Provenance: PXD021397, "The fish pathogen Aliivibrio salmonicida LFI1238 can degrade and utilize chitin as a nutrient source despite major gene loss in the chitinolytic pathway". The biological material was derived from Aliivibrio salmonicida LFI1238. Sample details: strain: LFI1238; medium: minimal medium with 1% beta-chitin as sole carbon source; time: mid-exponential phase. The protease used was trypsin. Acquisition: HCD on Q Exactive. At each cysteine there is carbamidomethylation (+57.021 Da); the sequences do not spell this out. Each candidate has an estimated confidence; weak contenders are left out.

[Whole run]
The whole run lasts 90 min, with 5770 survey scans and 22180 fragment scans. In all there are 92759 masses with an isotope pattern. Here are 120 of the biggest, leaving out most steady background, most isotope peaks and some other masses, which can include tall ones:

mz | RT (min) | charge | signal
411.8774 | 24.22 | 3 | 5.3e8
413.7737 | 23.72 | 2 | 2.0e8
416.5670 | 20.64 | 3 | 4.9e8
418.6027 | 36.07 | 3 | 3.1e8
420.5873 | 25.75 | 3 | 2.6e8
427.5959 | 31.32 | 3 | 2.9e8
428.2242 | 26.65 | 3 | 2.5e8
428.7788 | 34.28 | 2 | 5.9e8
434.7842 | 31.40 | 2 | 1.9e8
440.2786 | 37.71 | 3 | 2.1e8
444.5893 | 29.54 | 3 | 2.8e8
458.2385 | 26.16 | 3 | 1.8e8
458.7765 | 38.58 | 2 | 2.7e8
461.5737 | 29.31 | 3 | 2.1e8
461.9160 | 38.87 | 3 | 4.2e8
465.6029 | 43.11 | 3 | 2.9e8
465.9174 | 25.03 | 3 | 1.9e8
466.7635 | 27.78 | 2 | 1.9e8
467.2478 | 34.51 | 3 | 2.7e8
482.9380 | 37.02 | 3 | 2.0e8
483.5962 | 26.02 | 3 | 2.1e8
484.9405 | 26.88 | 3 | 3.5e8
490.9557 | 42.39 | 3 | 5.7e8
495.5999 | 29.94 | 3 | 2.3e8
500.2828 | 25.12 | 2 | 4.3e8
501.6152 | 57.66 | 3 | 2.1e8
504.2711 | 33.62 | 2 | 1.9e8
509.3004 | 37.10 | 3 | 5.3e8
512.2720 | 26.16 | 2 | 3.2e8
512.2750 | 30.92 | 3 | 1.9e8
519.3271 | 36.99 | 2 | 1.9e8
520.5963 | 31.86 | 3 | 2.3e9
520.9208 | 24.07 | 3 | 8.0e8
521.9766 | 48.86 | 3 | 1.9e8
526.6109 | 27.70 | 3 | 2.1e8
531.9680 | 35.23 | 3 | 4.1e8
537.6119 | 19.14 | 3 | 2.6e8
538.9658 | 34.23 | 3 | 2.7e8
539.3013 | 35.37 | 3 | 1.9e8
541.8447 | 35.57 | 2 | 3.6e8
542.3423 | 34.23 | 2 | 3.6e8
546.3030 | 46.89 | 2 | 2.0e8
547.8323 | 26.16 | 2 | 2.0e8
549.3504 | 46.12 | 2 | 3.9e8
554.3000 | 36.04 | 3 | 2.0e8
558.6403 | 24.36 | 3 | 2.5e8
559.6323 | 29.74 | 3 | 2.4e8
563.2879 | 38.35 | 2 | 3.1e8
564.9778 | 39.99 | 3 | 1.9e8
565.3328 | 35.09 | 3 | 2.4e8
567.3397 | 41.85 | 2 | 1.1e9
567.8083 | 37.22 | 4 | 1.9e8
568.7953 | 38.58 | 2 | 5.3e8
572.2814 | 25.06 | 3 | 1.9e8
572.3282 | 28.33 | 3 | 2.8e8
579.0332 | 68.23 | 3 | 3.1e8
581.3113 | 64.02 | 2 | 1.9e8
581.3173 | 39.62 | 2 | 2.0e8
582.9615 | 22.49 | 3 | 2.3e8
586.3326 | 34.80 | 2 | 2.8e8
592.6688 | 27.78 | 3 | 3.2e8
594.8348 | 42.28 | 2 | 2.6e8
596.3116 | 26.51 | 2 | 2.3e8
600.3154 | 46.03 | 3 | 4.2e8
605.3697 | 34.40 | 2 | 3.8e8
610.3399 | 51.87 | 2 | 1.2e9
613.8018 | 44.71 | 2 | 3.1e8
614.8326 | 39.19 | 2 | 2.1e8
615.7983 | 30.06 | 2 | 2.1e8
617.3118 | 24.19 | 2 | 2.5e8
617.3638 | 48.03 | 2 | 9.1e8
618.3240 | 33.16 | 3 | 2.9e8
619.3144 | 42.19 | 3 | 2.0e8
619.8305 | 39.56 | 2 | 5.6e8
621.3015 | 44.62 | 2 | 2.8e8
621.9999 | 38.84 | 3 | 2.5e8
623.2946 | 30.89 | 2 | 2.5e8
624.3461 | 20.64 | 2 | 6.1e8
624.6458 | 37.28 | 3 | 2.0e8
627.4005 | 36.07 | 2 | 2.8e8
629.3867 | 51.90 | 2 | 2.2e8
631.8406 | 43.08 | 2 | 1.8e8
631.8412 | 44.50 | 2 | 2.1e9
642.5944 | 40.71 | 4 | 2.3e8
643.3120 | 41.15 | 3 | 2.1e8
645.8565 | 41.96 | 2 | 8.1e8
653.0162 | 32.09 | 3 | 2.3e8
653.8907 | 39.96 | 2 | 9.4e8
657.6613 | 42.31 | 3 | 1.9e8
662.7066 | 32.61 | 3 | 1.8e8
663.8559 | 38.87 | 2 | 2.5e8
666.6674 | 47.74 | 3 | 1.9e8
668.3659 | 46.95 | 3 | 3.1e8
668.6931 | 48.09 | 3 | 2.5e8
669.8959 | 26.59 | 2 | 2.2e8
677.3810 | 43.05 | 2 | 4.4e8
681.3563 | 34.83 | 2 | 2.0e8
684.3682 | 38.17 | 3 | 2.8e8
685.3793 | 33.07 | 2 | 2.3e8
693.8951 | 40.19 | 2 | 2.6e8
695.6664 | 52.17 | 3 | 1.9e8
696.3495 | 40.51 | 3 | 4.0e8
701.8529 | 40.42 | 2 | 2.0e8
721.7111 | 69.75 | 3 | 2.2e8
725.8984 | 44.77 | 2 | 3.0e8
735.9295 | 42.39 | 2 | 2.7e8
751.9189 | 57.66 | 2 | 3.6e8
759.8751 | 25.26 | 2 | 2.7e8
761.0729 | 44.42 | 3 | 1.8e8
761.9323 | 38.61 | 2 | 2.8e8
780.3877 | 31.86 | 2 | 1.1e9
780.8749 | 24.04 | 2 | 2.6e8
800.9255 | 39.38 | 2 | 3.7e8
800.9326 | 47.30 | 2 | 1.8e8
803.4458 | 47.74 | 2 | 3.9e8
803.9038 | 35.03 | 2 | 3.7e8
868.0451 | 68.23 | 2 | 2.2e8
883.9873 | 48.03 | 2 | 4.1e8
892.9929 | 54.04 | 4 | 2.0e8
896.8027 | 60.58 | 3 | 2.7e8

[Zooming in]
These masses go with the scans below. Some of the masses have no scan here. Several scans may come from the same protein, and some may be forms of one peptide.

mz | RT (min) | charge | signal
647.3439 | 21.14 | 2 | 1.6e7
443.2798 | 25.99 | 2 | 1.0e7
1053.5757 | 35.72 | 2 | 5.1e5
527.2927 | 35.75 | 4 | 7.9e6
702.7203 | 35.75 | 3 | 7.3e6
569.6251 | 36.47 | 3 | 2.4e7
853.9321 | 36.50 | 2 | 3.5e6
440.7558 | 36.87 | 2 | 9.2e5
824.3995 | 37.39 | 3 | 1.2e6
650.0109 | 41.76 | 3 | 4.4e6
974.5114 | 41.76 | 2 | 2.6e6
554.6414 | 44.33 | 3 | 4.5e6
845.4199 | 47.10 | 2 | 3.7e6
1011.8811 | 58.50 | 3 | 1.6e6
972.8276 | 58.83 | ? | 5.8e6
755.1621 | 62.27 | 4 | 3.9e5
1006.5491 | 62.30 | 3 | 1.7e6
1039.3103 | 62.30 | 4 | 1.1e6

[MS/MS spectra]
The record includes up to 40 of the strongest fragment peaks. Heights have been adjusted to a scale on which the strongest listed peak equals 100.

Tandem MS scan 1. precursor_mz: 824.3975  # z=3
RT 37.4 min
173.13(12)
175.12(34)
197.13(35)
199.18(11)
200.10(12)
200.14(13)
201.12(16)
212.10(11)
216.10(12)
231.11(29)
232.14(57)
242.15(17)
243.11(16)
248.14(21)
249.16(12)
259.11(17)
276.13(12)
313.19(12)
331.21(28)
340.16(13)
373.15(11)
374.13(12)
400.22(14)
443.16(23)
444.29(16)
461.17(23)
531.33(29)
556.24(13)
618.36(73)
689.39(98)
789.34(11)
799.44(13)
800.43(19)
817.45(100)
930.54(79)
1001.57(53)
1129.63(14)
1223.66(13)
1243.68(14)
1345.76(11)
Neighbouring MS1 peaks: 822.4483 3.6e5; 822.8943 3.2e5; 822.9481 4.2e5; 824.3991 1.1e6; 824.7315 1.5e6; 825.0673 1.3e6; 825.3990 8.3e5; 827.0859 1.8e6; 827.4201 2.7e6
Assignments:
173.13  int(SL-CO)
175.12  y1
200.10  int(QA)
201.12  int(SL)
216.10  int(NT)
232.14  y2
242.15  int(LQ)
243.11  int(NQ)
248.14  a2
259.11  b2-NH3
276.13  b2
313.19  int(QAL)
331.21  y3
373.15  b3-H2O
374.13  b3-NH3
400.22  y8-H2O++
444.29  y4
461.17  b4-NH3
531.33  y5
618.36  y6
689.39  y7
789.34  b7-NH3
799.44  y8-H2O
800.43  y8-NH3
817.45  y8
930.54  y9
1001.57  y10
1129.63  y11
1243.68  y12
Candidate peptides:
1. QFDSLNTSM(+15.99)TSNQALQASSLVGR 99%
Source protein: Basal-body rod modification protein FlgD (flgD, B6EJG6)

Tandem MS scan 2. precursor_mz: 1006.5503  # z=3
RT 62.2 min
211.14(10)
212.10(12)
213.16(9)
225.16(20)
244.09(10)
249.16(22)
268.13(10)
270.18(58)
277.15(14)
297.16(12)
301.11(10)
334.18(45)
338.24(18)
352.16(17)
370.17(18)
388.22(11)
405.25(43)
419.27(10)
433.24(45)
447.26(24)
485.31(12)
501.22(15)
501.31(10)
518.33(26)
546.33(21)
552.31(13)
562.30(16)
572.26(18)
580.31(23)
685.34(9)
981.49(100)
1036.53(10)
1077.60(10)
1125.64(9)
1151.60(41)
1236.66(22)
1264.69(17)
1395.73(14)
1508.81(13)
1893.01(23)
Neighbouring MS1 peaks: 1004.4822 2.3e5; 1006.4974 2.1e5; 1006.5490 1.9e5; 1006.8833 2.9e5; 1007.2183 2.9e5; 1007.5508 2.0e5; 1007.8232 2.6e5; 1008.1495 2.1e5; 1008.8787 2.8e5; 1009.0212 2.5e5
Assignments:
211.14  int(IP)
212.10  int(PGG)
213.16  int(VL)
249.16  int(LY-CO)
270.18  b3
277.15  int(LY)
297.16  int(PAQ)
334.18  int(GLY)
370.17  int(PGGSA)
405.25  a4
433.24  b4
447.26  int(GLYI)
501.22  y4
518.33  a5
546.33  b5
572.26  y5
685.34  y6
981.49  y9
1125.64  b12
1151.60  y11
1236.66  y25++
1264.69  y12
1395.73  y13
1508.81  y14
1893.01  y18
Candidate peptides:
1. VGLYIPGGSAPLPSTVLMLGIPAQIAGCHK 90%
Source protein: Histidinol dehydrogenase (hisD, B6EJ88)

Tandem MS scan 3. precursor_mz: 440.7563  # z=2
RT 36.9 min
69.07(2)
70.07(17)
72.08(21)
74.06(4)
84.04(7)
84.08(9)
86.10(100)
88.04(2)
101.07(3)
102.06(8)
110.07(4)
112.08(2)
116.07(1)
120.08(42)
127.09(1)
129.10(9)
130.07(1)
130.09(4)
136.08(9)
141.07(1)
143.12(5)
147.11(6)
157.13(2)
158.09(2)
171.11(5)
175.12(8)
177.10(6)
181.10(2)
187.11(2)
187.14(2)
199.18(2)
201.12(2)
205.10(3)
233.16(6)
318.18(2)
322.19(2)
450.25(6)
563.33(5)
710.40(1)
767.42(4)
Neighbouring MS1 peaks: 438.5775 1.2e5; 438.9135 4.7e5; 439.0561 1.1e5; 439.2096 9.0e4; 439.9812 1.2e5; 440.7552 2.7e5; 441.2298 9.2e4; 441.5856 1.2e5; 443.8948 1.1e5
Assignments:
84.04  Imm-Q-NH3
86.10  Imm-L/I
101.07  Imm-Q
120.08  Imm-F
143.12  a2
158.09  y1-NH3
171.11  b2
175.12  y1
177.10  int(GF-CO)
205.10  int(GF)
318.18  b3
322.19  y2
450.25  y3
563.33  y4
710.40  y5
767.42  y6
Candidate peptides:
1. LGFIQFR 99%
Source protein: Amino-acid transporter (VSAL_I2548, B6EKY0)

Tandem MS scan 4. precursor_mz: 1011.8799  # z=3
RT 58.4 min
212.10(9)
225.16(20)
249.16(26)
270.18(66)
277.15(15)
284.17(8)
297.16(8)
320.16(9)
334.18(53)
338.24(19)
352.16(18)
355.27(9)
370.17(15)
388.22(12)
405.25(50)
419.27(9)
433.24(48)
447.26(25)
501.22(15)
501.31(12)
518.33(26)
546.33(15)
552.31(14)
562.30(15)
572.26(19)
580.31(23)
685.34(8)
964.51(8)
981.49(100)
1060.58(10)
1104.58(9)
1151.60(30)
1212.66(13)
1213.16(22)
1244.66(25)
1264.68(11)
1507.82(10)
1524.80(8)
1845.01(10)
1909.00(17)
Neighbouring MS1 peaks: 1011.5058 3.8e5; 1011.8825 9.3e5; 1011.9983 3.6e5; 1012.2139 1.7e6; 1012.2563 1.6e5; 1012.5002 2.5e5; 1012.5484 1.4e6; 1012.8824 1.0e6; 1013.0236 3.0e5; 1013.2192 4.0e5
Compared with scan 2, the neutral mass is about 15.99 Da heavier. Recurring here: scan 2's b4, b5, y4, y5, y6, y9, y11 and y12. Moved by the same mass, divided by the ion's charge: scan 2's y14 to 1524.80, y18 to 1909.00, y25++ to 1244.66.
Assignments:
212.10  int(PGG)
249.16  int(LY-CO)
270.18  b3
277.15  int(LY)
284.17  y2
297.16  int(PAQ)
334.18  int(GLY)
370.17  int(PGGSA)
405.25  a4
433.24  b4
447.26  int(GLYI)
501.22  y4
518.33  a5
546.33  b5
572.26  y5
685.34  y6
981.49  y9
1151.60  y11
1212.66  y25-CH4SO++
1213.16  y25-CH4SO++ 13C
1244.66  y25++
1264.68  y12
1524.80  y14
1845.01  y18-CH4SO
1909.00  y18
Candidate peptides:
1. VGLYIPGGSAPLPSTVLM(+15.99)LGIPAQIAGCHK 90%
Source protein: Histidinol dehydrogenase (hisD, B6EJ88)

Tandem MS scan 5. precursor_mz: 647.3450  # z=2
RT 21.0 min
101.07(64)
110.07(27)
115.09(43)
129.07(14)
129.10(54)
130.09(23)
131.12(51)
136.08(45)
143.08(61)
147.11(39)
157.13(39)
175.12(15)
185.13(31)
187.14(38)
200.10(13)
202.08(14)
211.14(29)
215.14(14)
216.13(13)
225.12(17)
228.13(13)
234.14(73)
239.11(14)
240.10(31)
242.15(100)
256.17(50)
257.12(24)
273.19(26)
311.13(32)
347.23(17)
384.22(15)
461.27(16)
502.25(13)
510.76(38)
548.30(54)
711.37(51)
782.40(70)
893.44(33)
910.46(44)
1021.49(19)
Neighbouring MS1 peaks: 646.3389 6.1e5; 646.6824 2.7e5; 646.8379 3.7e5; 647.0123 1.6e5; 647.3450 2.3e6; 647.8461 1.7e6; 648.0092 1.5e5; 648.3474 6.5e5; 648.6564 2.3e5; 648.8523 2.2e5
Assignments:
101.07  Imm-Q
115.09  a2
129.10  y1-H2O
130.09  y1-NH3
136.08  Imm-Y
143.08  b2
147.11  y1
157.13  int(AL-CO)
185.13  int(AL)
200.10  int(QA)
202.08  int(SN)
216.13  y2-H2O
228.13  int(NI)
234.14  y2
242.15  int(LQ)
256.17  b3
257.12  int(QQ)
347.23  y3
384.22  b4
461.27  y4
510.76  y9-H2O++
548.30  y5
711.37  y6
782.40  y7
893.44  y8-NH3
910.46  y8
1021.49  y9-NH3
Candidate peptides:
1. AALQQAYSNISK 99%
Source protein: Histidinol dehydrogenase (hisD, B6EJ88)

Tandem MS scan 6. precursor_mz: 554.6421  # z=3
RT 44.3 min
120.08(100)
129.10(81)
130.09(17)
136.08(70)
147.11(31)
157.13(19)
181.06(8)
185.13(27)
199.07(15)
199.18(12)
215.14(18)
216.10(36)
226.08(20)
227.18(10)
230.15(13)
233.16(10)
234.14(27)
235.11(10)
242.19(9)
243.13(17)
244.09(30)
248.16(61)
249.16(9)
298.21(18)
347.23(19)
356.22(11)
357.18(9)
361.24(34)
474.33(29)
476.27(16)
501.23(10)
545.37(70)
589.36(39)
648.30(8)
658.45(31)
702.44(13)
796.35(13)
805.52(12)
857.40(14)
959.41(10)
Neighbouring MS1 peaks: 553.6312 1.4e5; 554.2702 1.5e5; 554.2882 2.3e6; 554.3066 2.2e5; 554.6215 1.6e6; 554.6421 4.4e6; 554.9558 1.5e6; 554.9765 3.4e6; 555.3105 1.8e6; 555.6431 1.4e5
Assignments:
120.08  Imm-F
129.10  y1-H2O
130.09  y1-NH3
147.11  y1
157.13  int(LA-CO)
185.13  int(LA)
199.18  int(LL-CO)
215.14  int(LT)
216.10  a2
226.08  b2-H2O
227.18  int(LL)
230.15  y2-H2O
242.19  int(LK)
243.13  int(EL)
244.09  b2
248.16  y2
298.21  int(LAL)
357.18  b3
361.24  y3
474.33  y4
501.23  int(KQED)
545.37  y5
658.45  y6
805.52  y7
857.40  b7
Candidate peptides:
1. NELKQEDFLALLTK 99%
Source protein: Basal-body rod modification protein FlgD (flgD, B6EJG6)
Likely co-fragmented peptide: KFFDEEYILELSK [z=3] - y2 234.14, y3 347.23, y4 476.27, y5 589.36, y6 702.44, b6 796.35, b7 959.41

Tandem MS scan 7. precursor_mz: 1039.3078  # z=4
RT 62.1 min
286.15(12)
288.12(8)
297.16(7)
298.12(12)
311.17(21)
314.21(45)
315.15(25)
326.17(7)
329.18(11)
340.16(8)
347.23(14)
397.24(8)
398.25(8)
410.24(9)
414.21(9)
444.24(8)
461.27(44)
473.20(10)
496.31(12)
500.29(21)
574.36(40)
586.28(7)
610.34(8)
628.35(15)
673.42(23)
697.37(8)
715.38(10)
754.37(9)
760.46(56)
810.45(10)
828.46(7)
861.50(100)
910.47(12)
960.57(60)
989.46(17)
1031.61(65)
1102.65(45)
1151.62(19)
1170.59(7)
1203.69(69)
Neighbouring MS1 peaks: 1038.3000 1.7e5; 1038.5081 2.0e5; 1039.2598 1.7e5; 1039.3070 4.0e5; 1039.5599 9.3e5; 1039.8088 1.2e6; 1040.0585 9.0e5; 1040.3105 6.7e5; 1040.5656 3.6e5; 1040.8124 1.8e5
Assignments:
286.15  int(VW)
288.12  int(TEG)
311.17  int(QSL-H2O)
314.21  b3
315.15  int(WQ)
329.18  int(QSL)
347.23  y3
398.25  int(LQR)
414.21  int(VWQ)
444.24  y4-NH3
461.27  y4
473.20  int(QQDT)
500.29  b4
574.36  y5
610.34  b5-H2O
628.35  b5
673.42  y6
715.38  b6
760.46  y7
810.45  b7-H2O
828.46  b7
861.50  y8
960.57  y9
1031.61  y10
1102.65  y11
1203.69  y12
Candidate peptides:
1. TLVWQSLSNSQQDTVLQRPAITEGANITAAVTSVINTVK 90%
Source protein: Histidinol dehydrogenase (hisD, B6EJ88)

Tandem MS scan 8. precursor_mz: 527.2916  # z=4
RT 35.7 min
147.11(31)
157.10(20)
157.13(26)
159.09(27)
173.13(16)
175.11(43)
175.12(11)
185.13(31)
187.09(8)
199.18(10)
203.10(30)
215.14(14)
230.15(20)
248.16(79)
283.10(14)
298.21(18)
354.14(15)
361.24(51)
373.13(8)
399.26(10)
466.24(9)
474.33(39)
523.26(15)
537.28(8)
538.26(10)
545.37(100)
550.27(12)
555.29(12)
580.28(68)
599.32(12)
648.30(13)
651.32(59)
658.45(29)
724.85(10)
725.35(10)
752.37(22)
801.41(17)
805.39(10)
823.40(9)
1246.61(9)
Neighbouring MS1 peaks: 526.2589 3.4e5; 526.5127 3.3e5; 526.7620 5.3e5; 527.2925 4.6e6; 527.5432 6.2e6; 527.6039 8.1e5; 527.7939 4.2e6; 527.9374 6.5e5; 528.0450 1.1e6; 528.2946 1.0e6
Against scan 6, this peptide measures about 444.23 Da heavier. Recurring here: scan 6's y1, y2, y3, y4, y5 and y6. Shifted by that mass: that scan's b3 to 801.41 (b8 here).
Assignments:
147.11  y1
157.13  int(LA-CO)
175.11  a2
185.13  int(LA)
203.10  b2
215.14  int(LT)
230.15  y2-H2O
248.16  y2
298.21  int(LAL)
361.24  y3
373.13  int(QED)
399.26  int(ALLT)
474.33  y4
545.37  y5
651.32  b12++
658.45  y6
724.85  b13++
725.35  b13++ 13C
801.41  b8
Candidate peptides:
1. TTGGKNELKQEDFLALLTK 99%
Source protein: Basal-body rod modification protein FlgD (flgD, B6EJG6)

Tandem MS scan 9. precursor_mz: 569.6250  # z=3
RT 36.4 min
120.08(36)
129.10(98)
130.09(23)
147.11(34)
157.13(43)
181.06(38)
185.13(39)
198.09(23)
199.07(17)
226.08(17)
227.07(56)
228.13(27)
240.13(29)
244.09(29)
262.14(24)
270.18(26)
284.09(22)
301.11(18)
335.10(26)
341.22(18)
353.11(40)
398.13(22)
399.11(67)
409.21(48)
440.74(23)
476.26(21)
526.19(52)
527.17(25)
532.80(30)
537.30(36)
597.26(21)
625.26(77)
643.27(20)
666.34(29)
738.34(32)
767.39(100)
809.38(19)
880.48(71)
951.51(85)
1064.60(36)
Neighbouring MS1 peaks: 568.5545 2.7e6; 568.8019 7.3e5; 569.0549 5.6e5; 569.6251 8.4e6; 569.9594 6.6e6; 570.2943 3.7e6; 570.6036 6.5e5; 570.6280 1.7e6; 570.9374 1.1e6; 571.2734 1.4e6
Assignments:
120.08  Imm-F
129.10  y1-H2O
130.09  y1-NH3
147.11  y1
157.13  int(LA-CO)
185.13  int(LA)
226.08  b2-H2O
227.07  b2-NH3
228.13  int(AGV)
244.09  b2
262.14  y2
270.18  int(GVL)
284.09  b3-NH3
301.11  b3
341.22  int(AGVL)
398.13  b4-H2O
399.11  b4-NH3
409.21  y3
440.74  y7++
476.26  y8++
526.19  b6-H2O
527.17  b6-NH3
532.80  y9++
537.30  y4
625.26  b7-H2O
643.27  b7
666.34  y5
738.34  b8-H2O
767.39  y6
809.38  b9-H2O
880.48  y7
951.51  y8
1064.60  y9
Candidate peptides:
1. QDGDAGVLALTEKFDK 99%
Source protein: Histidinol dehydrogenase (hisD, B6EJ88)

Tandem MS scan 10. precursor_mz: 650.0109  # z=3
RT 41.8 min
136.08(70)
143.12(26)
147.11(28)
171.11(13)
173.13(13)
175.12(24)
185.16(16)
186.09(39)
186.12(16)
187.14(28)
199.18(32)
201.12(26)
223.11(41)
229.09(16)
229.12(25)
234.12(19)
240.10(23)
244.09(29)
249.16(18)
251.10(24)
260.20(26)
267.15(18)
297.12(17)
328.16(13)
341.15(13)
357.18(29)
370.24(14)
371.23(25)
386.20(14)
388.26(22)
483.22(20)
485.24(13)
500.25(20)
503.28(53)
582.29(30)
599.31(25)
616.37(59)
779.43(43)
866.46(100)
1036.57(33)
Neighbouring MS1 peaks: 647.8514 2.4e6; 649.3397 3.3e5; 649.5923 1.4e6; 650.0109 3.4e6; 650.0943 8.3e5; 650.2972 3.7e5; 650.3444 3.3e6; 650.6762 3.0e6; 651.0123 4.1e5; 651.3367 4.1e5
Assignments:
136.08  Imm-Y
143.12  int(GI-CO)
147.11  y1
171.11  int(GI)
173.13  int(LS-CO)
186.09  int(GQ)
201.12  int(LS)
223.11  int(SY-CO)
229.09  int(NN)
229.12  int(ID)
244.09  int(DQ)
251.10  int(SY)
260.20  y2
328.16  int(NNV)
357.18  int(IDQ)
370.24  y3-H2O
371.23  y3-NH3
386.20  b4
388.26  y3
483.22  b5-NH3
500.25  b5
503.28  y4
582.29  b6-NH3
599.31  b6
616.37  y5
779.43  y6
866.46  y7
1036.57  y9
Candidate peptides:
1. TGINNVGQQGLSYIDQLK 99%
Source protein: Basal-body rod modification protein FlgD (flgD, B6EJG6)

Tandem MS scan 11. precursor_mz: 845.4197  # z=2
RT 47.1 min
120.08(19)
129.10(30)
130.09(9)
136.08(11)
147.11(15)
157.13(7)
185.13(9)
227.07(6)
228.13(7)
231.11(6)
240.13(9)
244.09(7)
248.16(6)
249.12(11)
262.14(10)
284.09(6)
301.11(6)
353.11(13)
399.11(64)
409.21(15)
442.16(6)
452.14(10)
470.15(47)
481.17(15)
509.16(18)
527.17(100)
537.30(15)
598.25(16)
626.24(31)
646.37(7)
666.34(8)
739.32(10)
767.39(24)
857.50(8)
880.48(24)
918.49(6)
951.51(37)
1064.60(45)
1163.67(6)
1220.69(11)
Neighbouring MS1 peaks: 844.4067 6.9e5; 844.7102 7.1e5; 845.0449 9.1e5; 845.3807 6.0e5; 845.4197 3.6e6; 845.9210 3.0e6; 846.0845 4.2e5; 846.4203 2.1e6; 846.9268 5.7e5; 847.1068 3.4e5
Against scan 9, the neutral mass is about 17.03 Da lighter. Recurring here: scan 9's y2, y3, y4, y5, y6, y7, y8 and y9. Shifted by that mass: that scan's b2 to 227.07, b3 to 284.09, b7 to 626.24.
Assignments:
120.08  Imm-F
129.10  y1-H2O
130.09  y1-NH3
147.11  y1
157.13  int(LA-CO)
185.13  int(LA)
227.07  b2
228.13  int(AGV)
244.09  int(GDA)
262.14  y2
284.09  b3
301.11  int(GDAG)
399.11  b4
409.21  y3
442.16  a5
452.14  b5-H2O
470.15  b5
509.16  b6-H2O
527.17  b6
537.30  y4
598.25  a7
626.24  b7
646.37  y12++
666.34  y5
739.32  b8
767.39  y6
880.48  y7
951.51  y8
1064.60  y9
1163.67  y10
1220.69  y11
Candidate peptides:
1. (-17.03)-QDGDAGVLALTEKFDK 99%
Source protein: Histidinol dehydrogenase (hisD, B6EJ88)

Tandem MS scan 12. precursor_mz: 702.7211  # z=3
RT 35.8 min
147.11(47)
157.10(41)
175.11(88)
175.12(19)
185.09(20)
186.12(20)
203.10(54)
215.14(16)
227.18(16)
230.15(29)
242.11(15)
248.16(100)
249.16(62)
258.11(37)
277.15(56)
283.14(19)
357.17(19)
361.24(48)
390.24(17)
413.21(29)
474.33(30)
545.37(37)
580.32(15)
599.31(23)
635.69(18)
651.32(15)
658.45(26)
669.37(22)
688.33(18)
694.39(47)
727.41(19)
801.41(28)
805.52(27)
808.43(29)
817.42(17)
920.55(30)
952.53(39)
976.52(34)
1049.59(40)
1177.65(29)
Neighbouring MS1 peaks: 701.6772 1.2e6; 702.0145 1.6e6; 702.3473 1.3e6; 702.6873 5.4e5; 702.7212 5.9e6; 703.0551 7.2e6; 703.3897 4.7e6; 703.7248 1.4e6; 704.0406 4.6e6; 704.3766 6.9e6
Same neutral mass as scan 8, at another charge and at about the same time. The peaks in common include that scan's b8, b12++, y1, y2, y3, y4, y5 and y6.
Assignments:
147.11  y1
175.11  a2
185.09  b2-H2O
186.12  int(GK)
203.10  b2
215.14  int(LT)
227.18  int(LL)
230.15  y2-H2O
242.11  b3-H2O
248.16  y2
258.11  int(QE)
357.17  int(NEL)
361.24  y3
474.33  y4
545.37  y5
580.32  y10-H2O++
651.32  b12++
658.45  y6
688.33  b7
801.41  b8
805.52  y7
920.55  y8
952.53  y17++
1049.59  y9
1177.65  y10
Candidate peptides:
1. TTGGKNELKQEDFLALLTK 99%
Source protein: Basal-body rod modification protein FlgD (flgD, B6EJG6)

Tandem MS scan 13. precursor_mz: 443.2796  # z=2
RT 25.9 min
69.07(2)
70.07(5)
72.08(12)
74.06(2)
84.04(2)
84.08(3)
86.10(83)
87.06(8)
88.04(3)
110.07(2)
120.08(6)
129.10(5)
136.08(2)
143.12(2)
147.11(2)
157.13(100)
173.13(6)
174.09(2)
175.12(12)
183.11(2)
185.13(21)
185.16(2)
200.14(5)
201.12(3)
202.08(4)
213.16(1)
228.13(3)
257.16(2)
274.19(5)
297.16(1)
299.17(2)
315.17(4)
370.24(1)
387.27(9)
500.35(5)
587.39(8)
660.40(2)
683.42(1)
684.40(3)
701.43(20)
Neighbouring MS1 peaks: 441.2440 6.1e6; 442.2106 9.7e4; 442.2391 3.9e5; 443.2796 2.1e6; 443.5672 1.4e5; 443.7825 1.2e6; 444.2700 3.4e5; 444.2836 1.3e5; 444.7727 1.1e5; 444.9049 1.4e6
Assignments:
72.08  Imm-V
86.10  Imm-L/I
87.06  Imm-N
157.13  a2
173.13  int(SL-CO)
174.09  int(NS-CO)
175.12  y1
183.11  int(SL-H2O)
185.13  b2
185.16  int(LV-CO)
200.14  int(IN-CO)
201.12  int(SL)
202.08  int(NS)
213.16  int(LV)
228.13  int(IN)
257.16  y2-NH3
274.19  y2
297.16  int(INS-H2O)
299.17  b3
315.17  int(INS)
370.24  y3-NH3
387.27  y3
500.35  y4
587.39  y5
683.42  y6-H2O
684.40  y6-NH3
701.43  y6
Candidate peptides:
1. AINSLLVR 99%
Source protein: Basal-body rod modification protein FlgD (flgD, B6EJG6)

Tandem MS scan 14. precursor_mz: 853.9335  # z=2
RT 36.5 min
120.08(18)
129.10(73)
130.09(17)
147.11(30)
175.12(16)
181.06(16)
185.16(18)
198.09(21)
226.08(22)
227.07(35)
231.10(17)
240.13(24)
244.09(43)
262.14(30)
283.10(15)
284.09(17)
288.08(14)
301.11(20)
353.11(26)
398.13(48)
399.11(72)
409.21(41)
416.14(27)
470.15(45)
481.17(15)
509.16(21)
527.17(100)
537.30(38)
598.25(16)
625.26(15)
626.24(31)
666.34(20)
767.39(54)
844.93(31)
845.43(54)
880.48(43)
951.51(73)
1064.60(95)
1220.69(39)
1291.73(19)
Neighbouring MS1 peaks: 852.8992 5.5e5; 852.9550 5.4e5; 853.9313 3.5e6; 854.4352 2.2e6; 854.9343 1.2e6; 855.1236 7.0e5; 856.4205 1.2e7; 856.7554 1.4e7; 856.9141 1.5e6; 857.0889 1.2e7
The same neutral mass as scan 9, in a different charge state and at about the same time. Shared peaks include scan 9's y2, y3, y4, y5, y6, y7, y8 and y9.
Assignments:
120.08  Imm-F
129.10  y1-H2O
130.09  y1-NH3
147.11  y1
226.08  b2-H2O
227.07  b2-NH3
231.10  int(TE)
244.09  b2
262.14  y2
283.10  b3-H2O
284.09  b3-NH3
288.08  int(DGD)
301.11  b3
398.13  b4-H2O
399.11  b4-NH3
409.21  y3
416.14  b4
470.15  b5-NH3
527.17  b6-NH3
537.30  y4
625.26  b7-H2O
626.24  b7-NH3
666.34  y5
767.39  y6
844.93  parent-H2O++
845.43  parent-NH3++
880.48  y7
951.51  y8
1064.60  y9
1220.69  y11
1291.73  y12
Candidate peptides:
1. QDGDAGVLALTEKFDK 99%
Source protein: Histidinol dehydrogenase (hisD, B6EJ88)

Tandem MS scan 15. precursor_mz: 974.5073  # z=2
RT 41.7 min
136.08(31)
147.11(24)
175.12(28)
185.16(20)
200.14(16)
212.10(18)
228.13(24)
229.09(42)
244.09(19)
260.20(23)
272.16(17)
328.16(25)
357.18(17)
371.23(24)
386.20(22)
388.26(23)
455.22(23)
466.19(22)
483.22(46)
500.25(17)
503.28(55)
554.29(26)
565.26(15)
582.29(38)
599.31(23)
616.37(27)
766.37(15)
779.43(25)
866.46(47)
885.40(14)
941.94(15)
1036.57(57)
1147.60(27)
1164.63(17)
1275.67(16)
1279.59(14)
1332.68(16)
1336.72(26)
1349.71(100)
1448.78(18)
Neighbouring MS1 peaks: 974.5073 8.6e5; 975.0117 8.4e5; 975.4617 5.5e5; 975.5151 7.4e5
The same neutral mass as scan 10, in a different charge state and at about the same time. Recurring here: scan 10's y1, y2, y3, y4, y5, y6, y7 and y9.
Assignments:
136.08  Imm-Y
147.11  y1
200.14  int(IN-CO)
228.13  int(IN)
229.09  int(NN)
244.09  int(DQ)
260.20  y2
272.16  b3
328.16  int(NNV)
357.18  int(IDQ)
371.23  y3-NH3
386.20  b4
388.26  y3
483.22  b5-NH3
500.25  b5
503.28  y4
582.29  b6-NH3
599.31  b6
616.37  y5
779.43  y6
866.46  y7
1036.57  y9
1147.60  y10-NH3
1164.63  y10
1275.67  y11-NH3
1332.68  y12-NH3
1349.71  y12
1448.78  y13
Candidate peptides:
1. TGINNVGQQGLSYIDQLK 99%
Source protein: Basal-body rod modification protein FlgD (flgD, B6EJG6)

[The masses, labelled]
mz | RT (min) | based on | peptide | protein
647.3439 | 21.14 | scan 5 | AALQQAYSNISK | hisD
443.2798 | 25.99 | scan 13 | AINSLLVR | flgD
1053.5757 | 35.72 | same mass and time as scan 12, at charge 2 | TTGGKNELKQEDFLALLTK | flgD
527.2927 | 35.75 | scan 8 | TTGGKNELKQEDFLALLTK | flgD
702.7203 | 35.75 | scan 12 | TTGGKNELKQEDFLALLTK | flgD
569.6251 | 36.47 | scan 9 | QDGDAGVLALTEKFDK | hisD
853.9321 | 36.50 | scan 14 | QDGDAGVLALTEKFDK | hisD
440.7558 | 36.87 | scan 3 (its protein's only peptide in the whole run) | LGFIQFR | Amino-acid transporter (B6EKY0) (rests on one peptide)
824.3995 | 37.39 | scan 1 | QFDSLNTSM(+15.99)TSNQALQASSLVGR | flgD
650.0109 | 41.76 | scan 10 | TGINNVGQQGLSYIDQLK | flgD
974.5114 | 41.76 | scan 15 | TGINNVGQQGLSYIDQLK | flgD
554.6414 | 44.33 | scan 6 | NELKQEDFLALLTK | flgD
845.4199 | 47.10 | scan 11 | (-17.03)-QDGDAGVLALTEKFDK | hisD
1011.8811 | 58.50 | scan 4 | VGLYIPGGSAPLPSTVLM(+15.99)LGIPAQIAGCHK | hisD
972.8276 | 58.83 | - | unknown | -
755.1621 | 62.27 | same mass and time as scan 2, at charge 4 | VGLYIPGGSAPLPSTVLMLGIPAQIAGCHK | hisD
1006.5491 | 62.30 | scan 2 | VGLYIPGGSAPLPSTVLMLGIPAQIAGCHK | hisD
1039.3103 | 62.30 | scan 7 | TLVWQSLSNSQQDTVLQRPAITEGANITAAVTSVINTVK | hisD

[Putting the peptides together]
- Scans 1, 6, 8, 10, 12, 13 and 15: 5 peptides of Basal-body rod modification protein FlgD (flgD, B6EJG6). These scans cover residues 2-19, 30-48, 83-105 and 131-138 of its 236 residues.
- Scans 2, 4, 5, 7, 9, 11 and 14: 4 peptides of Histidinol dehydrogenase (hisD, B6EJ88). These scans cover residues 3-57, 83-94 and 124-153 of its 431 residues.